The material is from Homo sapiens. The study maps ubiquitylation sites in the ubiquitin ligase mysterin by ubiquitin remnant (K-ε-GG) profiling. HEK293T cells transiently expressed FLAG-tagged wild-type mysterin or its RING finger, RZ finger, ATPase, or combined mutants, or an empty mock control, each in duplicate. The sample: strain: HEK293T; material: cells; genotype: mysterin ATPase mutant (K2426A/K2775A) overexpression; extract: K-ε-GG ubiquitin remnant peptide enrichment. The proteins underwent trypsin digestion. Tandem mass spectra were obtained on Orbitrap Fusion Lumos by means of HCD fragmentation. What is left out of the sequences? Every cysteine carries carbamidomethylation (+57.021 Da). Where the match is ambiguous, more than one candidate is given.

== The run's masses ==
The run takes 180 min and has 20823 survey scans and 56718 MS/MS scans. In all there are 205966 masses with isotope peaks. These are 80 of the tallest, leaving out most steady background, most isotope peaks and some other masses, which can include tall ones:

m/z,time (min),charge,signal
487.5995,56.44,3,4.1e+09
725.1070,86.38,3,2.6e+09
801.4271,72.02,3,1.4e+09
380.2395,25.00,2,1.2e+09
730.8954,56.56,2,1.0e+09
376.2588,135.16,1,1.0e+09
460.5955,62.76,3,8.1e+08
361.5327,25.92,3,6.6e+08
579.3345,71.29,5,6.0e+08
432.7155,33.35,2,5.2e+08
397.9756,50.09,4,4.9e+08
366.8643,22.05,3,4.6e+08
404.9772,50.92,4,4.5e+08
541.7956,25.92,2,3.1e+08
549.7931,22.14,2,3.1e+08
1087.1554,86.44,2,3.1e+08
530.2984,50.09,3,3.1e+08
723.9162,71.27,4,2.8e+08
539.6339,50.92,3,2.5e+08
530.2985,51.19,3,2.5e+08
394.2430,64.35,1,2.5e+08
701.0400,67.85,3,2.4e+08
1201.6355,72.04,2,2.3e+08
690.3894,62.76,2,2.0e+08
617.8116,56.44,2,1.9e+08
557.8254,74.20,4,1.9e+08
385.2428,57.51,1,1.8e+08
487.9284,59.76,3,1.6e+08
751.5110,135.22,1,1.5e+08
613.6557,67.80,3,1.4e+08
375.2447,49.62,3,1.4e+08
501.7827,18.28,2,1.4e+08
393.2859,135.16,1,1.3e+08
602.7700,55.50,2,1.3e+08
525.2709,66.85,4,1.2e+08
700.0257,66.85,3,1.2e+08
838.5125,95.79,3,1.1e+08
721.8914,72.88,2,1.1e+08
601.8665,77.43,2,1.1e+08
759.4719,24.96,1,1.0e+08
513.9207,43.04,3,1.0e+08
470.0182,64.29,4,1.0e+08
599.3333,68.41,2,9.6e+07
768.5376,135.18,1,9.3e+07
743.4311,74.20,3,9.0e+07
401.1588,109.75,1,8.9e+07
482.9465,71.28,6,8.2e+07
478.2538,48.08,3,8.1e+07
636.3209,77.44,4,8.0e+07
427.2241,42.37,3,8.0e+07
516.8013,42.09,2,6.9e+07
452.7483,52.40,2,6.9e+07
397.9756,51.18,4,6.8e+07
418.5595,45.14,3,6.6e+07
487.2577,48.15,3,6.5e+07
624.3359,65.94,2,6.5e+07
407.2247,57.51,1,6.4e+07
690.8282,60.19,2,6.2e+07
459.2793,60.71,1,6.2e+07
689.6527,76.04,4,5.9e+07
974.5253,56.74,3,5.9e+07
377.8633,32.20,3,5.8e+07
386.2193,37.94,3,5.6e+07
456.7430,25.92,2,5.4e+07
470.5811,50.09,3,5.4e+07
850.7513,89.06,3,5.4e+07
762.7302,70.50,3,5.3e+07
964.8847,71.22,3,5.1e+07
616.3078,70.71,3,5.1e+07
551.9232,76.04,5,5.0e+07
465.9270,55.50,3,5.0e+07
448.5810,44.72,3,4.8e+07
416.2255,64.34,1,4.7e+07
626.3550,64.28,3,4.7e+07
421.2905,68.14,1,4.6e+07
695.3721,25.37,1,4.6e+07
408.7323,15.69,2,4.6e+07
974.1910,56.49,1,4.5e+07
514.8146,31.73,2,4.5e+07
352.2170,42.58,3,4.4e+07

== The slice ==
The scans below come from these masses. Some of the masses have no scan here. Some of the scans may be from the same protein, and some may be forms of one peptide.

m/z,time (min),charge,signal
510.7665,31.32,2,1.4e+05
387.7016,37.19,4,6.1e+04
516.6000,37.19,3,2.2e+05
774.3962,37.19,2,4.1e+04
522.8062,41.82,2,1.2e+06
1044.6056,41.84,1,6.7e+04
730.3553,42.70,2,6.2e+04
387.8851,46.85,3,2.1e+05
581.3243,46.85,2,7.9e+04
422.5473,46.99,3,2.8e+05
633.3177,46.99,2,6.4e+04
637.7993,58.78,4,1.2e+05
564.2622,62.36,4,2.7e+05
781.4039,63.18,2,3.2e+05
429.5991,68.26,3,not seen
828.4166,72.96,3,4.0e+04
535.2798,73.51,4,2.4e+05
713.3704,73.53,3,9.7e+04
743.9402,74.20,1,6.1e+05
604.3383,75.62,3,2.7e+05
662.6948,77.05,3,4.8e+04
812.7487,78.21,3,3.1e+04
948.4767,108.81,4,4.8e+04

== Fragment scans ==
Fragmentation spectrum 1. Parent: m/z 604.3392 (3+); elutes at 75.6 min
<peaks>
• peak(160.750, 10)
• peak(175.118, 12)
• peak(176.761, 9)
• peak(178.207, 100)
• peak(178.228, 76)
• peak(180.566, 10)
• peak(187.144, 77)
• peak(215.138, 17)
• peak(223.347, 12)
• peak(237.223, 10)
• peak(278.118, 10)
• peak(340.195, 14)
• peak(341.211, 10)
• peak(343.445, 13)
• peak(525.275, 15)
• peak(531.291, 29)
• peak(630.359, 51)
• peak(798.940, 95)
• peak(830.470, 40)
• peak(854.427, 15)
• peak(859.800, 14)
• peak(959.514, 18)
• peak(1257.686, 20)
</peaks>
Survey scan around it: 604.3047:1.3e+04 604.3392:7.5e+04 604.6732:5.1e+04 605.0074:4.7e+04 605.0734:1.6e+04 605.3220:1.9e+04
Match: TLPK[GG]GQLESIVENIR (confidence 0.99)
Protein: ATP-dependent 6-phosphofructokinase, liver type (PFKL, P17858)
Identified fragments: [(798.940, "y13^2"), (187.144, "a2"), (630.359, "y5"), (830.470, "y7"), (531.291, "y4"), (1257.686, "y11"), (959.514, "y8"), (215.138, "b2"), (525.275, "internal PK[GG]GQ"), (340.195, "internal PK[GG]"), (175.118, "y1")]

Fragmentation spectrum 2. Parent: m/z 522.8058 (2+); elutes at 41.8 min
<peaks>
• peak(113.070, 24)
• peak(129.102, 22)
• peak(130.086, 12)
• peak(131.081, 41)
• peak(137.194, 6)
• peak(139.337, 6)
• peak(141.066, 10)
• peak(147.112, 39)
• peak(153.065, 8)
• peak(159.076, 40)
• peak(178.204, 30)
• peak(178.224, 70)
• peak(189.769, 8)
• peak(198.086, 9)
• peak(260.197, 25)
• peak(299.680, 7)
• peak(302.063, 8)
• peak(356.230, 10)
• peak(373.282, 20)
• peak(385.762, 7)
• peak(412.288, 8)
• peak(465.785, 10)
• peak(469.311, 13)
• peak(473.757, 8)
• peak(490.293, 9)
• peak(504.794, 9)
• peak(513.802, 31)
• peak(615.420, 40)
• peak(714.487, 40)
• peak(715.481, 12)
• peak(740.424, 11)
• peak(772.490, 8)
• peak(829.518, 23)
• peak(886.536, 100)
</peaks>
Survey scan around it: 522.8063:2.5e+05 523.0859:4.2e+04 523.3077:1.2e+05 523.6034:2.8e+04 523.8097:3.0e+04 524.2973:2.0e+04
Match: GTGDVK[GG]LLK (confidence 0.99)
Protein: Ran-specific GTPase-activating protein (RANBP1, P43487)
Identified fragments: [(886.536, "y7"), (131.081, "a2"), (615.420, "y4"), (159.076, "b2"), (714.487, "y5"), (147.112, "y1"), (513.802, "precursor-H2O^2"), (260.197, "y2"), (829.518, "y6"), (129.102, "y1-H2O"), (373.282, "y3"), (469.311, "internal K[GG]LL"), (130.086, "y1-NH3"), (141.066, "b2-H2O"), (356.230, "internal K[GG]L"), (198.086, "b3-H2O")]

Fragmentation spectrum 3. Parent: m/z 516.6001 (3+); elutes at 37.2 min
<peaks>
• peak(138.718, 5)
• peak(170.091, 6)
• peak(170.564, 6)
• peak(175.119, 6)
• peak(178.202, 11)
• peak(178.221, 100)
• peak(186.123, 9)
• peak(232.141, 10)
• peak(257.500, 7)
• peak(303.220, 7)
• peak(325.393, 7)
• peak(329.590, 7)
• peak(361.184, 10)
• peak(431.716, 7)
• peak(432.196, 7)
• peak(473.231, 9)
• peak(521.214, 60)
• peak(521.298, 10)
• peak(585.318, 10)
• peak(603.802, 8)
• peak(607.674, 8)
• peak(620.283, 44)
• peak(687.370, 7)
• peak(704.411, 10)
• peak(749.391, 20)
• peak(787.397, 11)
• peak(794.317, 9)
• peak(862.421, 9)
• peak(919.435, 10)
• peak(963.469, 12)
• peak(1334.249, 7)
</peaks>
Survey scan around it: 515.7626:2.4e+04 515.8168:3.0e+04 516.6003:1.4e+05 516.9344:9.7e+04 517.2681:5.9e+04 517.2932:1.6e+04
Match: KVEEVTK[GG]VCEGR (confidence 0.99)
Protein: Nuclear pore glycoprotein p62 (NUP62, P37198)
Identified fragments: [(521.214, "y4"), (620.283, "y5"), (963.469, "y7"), (361.184, "y3"), (232.141, "y2"), (473.231, "y7-H2O^2"), (862.421, "y6"), (431.716, "y6^2"), (175.119, "y1")]

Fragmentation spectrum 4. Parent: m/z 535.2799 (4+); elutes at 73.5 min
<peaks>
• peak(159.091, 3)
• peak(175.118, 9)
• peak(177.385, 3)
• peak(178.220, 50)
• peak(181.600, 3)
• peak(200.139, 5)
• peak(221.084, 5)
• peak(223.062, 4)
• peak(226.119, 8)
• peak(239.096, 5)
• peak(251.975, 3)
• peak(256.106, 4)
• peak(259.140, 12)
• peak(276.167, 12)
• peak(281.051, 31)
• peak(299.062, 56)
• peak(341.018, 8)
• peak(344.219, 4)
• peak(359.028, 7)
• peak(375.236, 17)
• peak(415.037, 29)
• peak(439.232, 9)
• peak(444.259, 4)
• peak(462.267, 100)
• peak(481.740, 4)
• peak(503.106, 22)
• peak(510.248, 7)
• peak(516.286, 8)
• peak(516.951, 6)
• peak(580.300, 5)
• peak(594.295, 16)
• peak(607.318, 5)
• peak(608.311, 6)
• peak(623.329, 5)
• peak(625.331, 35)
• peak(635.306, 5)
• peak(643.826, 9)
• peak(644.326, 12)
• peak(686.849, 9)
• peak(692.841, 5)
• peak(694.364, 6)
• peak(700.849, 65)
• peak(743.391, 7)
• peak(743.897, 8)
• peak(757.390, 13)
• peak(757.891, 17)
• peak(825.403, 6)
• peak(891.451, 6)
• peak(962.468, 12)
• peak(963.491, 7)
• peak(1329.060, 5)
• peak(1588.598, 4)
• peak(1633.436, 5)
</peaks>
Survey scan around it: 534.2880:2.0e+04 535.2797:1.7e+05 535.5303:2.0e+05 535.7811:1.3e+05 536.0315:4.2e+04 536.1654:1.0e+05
Match: WSVHIAMHPQVNIYSVTR (confidence 0.99)
Protein: Fascin (FSCN1, Q16658)
Identified fragments: [(462.267, "y4"), (700.849, "b12^2"), (625.331, "y5"), (757.891, "b13^2 13C"), (375.236, "y3"), (594.295, "b10^2"), (757.390, "b13^2"), (962.468, "b8"), (276.167, "y2"), (644.326, "b11^2 13C"), (259.140, "y2-NH3"), (439.232, "internal PQVN"), (175.118, "y1"), (643.826, "b11^2"), (226.119, "internal PQ"), (510.248, "b4"), (694.364, "b6"), (608.311, "y5-NH3"), (825.403, "b7"), (623.329, "b5"), (607.318, "y5-H2O"), (635.306, "b11-NH3^2"), (444.259, "y4-H2O"), (256.106, "b2-H2O"), (481.740, "b8^2"), (159.091, "W immonium")]

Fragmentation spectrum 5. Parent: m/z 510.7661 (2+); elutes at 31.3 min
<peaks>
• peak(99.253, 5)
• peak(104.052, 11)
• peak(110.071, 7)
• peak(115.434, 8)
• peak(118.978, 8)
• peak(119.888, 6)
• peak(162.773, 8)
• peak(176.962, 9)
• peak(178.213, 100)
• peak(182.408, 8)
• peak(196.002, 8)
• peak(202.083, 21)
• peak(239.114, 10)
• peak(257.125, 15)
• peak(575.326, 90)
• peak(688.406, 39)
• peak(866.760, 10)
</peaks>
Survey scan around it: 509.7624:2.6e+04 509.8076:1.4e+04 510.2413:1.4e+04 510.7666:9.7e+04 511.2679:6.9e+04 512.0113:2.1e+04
Match: GGSMLGTK[GG]R (confidence 0.90)
Protein: ATP-dependent 6-phosphofructokinase, liver type (PFKL, P17858)
Identified fragments: [(575.326, "y4"), (688.406, "y5"), (202.083, "b3"), (104.052, "M immonium")]

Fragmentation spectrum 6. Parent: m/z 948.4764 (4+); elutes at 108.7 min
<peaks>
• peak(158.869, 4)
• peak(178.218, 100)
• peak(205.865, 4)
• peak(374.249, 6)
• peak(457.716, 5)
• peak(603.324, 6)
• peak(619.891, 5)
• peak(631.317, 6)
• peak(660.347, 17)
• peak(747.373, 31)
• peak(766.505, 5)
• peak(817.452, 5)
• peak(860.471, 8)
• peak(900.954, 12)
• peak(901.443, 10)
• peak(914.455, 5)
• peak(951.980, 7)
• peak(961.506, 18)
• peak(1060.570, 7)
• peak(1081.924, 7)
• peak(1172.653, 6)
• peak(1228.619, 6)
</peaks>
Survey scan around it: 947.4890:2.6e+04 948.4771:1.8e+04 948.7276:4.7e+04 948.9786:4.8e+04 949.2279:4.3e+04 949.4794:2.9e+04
Match: ILSSK[GG]MGMEAVMALLEATPDTPACVVTLSGNQSVR (confidence 0.60)
Protein: ATP-dependent 6-phosphofructokinase, liver type (PFKL, P17858), if the peptide is right
Identified fragments: [(747.373, "y7"), (961.506, "y9"), (660.347, "y6"), (900.954, "y17^2"), (901.443, "b16-NH3^2"), (860.471, "y8"), (1060.570, "y10"), (603.324, "y5"), (631.317, "b11^2")]

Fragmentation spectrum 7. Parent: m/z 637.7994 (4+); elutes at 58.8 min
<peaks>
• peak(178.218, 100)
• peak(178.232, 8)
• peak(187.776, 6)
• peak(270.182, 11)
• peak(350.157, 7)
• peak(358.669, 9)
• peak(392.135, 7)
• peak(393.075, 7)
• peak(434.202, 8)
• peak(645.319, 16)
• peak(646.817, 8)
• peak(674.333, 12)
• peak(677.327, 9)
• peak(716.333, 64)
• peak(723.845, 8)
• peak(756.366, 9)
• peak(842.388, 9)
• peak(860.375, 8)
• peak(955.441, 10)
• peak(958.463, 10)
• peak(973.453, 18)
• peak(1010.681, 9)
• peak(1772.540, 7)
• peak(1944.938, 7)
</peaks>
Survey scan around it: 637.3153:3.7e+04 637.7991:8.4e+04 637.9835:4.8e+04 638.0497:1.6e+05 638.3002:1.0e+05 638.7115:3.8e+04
Match: ICANHYITPMM[Oxidation]ELK[GG]PNAGSDR (confidence 0.45); or ICANHYITPM[Oxidation]MELK[GG]PNAGSDR (confidence 0.40)
Localization is not certain.
Protein: Ran-specific GTPase-activating protein (RANBP1, P43487)
Identified fragments under the best match: [(716.333, "y7"), (973.453, "b8"), (674.333, "y11^2"), (958.463, "y8"), (955.441, "b8-H2O"), (358.669, "y7^2"), (434.202, "y4"), (350.157, "y7-NH3^2")]

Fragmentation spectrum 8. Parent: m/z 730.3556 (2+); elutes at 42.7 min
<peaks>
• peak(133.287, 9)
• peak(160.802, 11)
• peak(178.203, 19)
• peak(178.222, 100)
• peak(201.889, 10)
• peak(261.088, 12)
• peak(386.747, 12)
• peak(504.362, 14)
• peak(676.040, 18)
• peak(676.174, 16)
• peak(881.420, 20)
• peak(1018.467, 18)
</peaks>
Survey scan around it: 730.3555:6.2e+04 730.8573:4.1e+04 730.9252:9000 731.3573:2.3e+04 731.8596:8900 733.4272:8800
Match: VNVEHMTEK[GG]MK (confidence 0.55); or VNVEHMTEKMK[GG] (confidence 0.05)
Localization is not certain.
Protein: ATP-dependent 6-phosphofructokinase, liver type (PFKL, P17858), if the peptide is right
Identified fragments under the best match: [(881.420, "y6"), (1018.467, "y7")]

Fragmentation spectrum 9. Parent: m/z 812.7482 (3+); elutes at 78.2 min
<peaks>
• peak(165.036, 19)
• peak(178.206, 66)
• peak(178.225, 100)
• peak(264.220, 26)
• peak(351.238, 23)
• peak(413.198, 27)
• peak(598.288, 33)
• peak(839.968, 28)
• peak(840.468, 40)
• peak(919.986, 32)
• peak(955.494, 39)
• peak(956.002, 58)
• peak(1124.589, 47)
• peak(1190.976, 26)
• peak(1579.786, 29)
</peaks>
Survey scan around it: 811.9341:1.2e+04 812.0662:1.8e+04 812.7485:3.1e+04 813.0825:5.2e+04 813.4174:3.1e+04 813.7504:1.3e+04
Match: [Gln->pyro-Glu]-QTISNACGTIGLIHAIANNK[GG]DK (confidence 0.45); or [Gln->pyro-Glu]-QTISNACGTIGLIHAIANNKDK[GG] (confidence 0.10)
Localization is not certain.
Protein: Ubiquitin carboxyl-terminal hydrolase isozyme L3 (UCHL3, P15374), if the peptide is right
Identified fragments under the best match: [(956.002, "y17^2 13C"), (1124.589, "y9"), (840.468, "y15^2 13C"), (955.494, "y17^2"), (598.288, "b6"), (919.986, "y16^2"), (839.968, "y15^2"), (413.198, "b4")]

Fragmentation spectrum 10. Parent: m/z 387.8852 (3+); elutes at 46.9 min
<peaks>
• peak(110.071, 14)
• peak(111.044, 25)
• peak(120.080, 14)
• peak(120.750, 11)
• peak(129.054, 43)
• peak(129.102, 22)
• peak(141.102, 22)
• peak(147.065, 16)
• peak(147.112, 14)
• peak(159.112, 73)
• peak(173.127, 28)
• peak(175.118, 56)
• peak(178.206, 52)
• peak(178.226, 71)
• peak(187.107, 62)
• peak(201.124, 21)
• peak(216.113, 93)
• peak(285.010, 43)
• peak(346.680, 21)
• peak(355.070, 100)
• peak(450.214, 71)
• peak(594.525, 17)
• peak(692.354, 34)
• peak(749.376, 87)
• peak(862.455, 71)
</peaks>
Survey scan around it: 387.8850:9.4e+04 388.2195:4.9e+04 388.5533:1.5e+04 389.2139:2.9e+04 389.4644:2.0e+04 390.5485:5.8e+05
Match: ISVLGK[GG]GSMR (confidence 0.99)
Protein: KH domain-containing, RNA-binding, signal transduction-associated protein 1 (KHDRBS1, Q07666)
Identified fragments: [(749.376, "y6"), (450.214, "y4"), (862.455, "y7"), (175.118, "y1"), (692.354, "y5"), (173.127, "a2"), (201.124, "b2"), (346.680, "y5^2")]

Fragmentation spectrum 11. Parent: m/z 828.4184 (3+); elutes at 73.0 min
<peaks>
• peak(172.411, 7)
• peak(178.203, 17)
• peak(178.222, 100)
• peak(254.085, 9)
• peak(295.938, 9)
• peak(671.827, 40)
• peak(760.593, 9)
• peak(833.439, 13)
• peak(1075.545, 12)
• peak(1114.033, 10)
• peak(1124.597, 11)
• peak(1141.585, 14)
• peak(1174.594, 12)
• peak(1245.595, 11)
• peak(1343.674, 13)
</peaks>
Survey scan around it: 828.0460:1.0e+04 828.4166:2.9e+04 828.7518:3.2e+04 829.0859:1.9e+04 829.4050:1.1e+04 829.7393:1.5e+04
Match: K[GG]QIWTLEQPPDEAGSAAVCLR (confidence 0.60)
Protein: Fascin (FSCN1, Q16658), if the peptide is right
Identified fragments: [(671.827, "y13^2"), (1141.585, "b8"), (833.439, "y8"), (1245.595, "y12")]

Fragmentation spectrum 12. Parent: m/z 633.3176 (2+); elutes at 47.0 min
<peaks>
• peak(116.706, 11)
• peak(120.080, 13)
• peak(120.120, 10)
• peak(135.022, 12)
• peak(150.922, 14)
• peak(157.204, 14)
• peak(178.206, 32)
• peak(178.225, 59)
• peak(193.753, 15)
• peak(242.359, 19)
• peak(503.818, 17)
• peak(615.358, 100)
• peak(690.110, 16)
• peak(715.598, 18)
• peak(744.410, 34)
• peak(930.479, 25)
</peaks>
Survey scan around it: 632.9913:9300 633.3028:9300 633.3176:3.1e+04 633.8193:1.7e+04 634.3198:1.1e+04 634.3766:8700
Match: FSTWEPTK[GG]R (confidence 0.90)
Protein: Ubiquitin carboxyl-terminal hydrolase 22 (USP22, Q9UPT9)
Identified fragments: [(615.358, "y4"), (744.410, "y5"), (930.479, "y6"), (120.080, "F immonium")]

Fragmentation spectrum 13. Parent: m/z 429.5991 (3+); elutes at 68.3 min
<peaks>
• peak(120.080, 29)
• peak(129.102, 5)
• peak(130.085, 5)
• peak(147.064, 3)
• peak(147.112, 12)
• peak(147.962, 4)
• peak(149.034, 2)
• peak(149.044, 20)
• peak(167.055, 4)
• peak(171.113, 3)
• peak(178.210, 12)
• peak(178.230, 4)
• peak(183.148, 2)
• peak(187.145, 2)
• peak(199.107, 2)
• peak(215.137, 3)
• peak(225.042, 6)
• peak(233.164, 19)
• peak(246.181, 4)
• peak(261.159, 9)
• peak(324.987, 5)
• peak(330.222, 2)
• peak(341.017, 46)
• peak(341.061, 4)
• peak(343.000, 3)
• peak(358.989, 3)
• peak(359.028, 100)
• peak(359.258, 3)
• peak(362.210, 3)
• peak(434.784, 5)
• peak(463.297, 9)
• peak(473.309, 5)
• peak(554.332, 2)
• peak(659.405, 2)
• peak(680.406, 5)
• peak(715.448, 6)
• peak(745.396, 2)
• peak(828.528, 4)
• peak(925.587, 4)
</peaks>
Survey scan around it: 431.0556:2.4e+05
Match: FLTPLK[GG]NLVK (confidence 0.99)
Protein: N-alpha-acetyltransferase 15, NatA auxiliary subunit (NAA15, Q9BXJ9)
Identified fragments: [(120.080, "F immonium"), (233.164, "a2"), (147.112, "y1"), (463.297, "y7^2"), (261.159, "b2"), (715.448, "y5"), (473.309, "y4"), (130.085, "y1-NH3"), (129.102, "y1-H2O"), (680.406, "internal PLK[GG]NL"), (246.181, "y2"), (828.528, "y6"), (925.587, "y7"), (362.210, "b3"), (554.332, "b5-H2O")]

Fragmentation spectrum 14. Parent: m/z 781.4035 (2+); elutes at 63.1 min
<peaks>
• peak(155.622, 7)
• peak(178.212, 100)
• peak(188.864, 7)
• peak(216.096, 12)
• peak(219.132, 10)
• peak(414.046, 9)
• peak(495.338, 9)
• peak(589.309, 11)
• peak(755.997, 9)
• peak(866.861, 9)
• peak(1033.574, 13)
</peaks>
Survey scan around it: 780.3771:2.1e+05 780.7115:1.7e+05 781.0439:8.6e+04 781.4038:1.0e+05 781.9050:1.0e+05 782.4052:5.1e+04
Match: QSLQK[GG]AVQQSMLS (confidence 0.35)
Protein: Tax1-binding protein 3 (TAX1BP3, O14907), if the peptide is right
Identified fragments: [(216.096, "b2"), (219.132, "y2")]

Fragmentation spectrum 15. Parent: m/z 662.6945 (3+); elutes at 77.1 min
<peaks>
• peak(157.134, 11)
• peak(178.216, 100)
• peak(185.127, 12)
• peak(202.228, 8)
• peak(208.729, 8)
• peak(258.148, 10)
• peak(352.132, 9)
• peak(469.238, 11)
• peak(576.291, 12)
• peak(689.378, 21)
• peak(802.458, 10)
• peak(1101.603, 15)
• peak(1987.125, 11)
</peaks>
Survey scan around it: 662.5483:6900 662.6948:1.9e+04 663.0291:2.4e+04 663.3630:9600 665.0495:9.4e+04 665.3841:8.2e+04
Match: LAVEETK[GG]GELLLQLCR (confidence 0.90)
Protein: N-alpha-acetyltransferase 15, NatA auxiliary subunit (NAA15, Q9BXJ9)
Identified fragments: [(689.378, "y5"), (1101.603, "y9"), (576.291, "y4"), (185.127, "b2"), (157.134, "a2"), (802.458, "y6")]

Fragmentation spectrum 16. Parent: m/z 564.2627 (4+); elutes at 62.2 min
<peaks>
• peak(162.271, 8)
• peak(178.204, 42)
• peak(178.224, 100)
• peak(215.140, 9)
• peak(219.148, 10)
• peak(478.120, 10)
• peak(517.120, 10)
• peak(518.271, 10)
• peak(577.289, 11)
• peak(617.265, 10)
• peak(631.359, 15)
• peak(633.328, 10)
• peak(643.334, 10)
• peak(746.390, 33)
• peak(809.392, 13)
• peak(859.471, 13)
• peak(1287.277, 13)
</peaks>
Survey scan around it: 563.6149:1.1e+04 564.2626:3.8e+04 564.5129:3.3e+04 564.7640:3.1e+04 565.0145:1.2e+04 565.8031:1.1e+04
Match: GDSK[GG]KDDEENYLDLFSHK (confidence 0.30); or GDSKK[GG]DDEENYLDLFSHK (confidence 0.30)
Localization is not certain.
Protein: KH domain-containing, RNA-binding, signal transduction-associated protein 1 (KHDRBS1, Q07666), if the peptide is right
Identified fragments under the best match: [(746.390, "y6"), (631.359, "y5"), (859.471, "y7"), (518.271, "y4")]

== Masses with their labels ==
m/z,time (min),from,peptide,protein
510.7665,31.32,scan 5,GGSMLGTK[GG]R,PFKL
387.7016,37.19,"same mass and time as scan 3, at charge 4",KVEEVTK[GG]VCEGR,NUP62
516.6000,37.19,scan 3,KVEEVTK[GG]VCEGR,NUP62
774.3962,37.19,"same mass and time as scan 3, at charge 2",KVEEVTK[GG]VCEGR,NUP62
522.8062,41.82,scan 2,GTGDVK[GG]LLK,RANBP1
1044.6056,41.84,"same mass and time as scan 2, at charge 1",GTGDVK[GG]LLK,RANBP1
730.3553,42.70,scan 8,VNVEHMTEK[GG]MK (uncertain),"PFKL, if the peptide is right"
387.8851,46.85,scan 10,ISVLGK[GG]GSMR,KHDRBS1
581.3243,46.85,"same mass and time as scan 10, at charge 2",ISVLGK[GG]GSMR,KHDRBS1
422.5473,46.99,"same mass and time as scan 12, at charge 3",FSTWEPTK[GG]R,USP22
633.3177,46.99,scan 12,FSTWEPTK[GG]R,USP22
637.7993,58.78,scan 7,ICANHYITPMM[Oxidation]ELK[GG]PNAGSDR (site uncertain),RANBP1
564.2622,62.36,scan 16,GDSK[GG]KDDEENYLDLFSHK (only a guess),"KHDRBS1, if the peptide is right"
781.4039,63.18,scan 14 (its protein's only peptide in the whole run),QSLQK[GG]AVQQSMLS (only a guess),"TAX1BP3, if the peptide is right (rests on one peptide)"
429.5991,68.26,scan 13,FLTPLK[GG]NLVK,NAA15
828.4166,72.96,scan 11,K[GG]QIWTLEQPPDEAGSAAVCLR (uncertain),"FSCN1, if the peptide is right"
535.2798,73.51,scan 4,WSVHIAMHPQVNIYSVTR,FSCN1
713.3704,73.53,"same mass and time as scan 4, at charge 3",WSVHIAMHPQVNIYSVTR,FSCN1
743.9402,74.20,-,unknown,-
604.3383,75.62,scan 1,TLPK[GG]GQLESIVENIR,PFKL
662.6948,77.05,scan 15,LAVEETK[GG]GELLLQLCR,NAA15
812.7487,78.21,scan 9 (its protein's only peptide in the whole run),[Gln->pyro-Glu]-QTISNACGTIGLIHAIANNK[GG]DK (only a guess),"UCHL3, if the peptide is right (rests on one peptide)"
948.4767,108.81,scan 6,ILSSK[GG]MGMEAVMALLEATPDTPACVVTLSGNQSVR (uncertain),"PFKL, if the peptide is right"

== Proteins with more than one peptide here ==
- Scans 1 and 5: 2 peptides of ATP-dependent 6-phosphofructokinase, liver type (PFKL, P17858). These scans cover residues 462-485 of its 780 residues. Scans 6 and 8 may belong here too.
- Scans 2 and 7: 2 peptides of Ran-specific GTPase-activating protein (RANBP1, P43487). These scans cover residues 71-79 and 98-118 of its 201 residues.
- Scans 13 and 15: 2 peptides of N-alpha-acetyltransferase 15, NatA auxiliary subunit (NAA15, Q9BXJ9). These scans cover residues 224-239 and 660-669 of its 866 residues.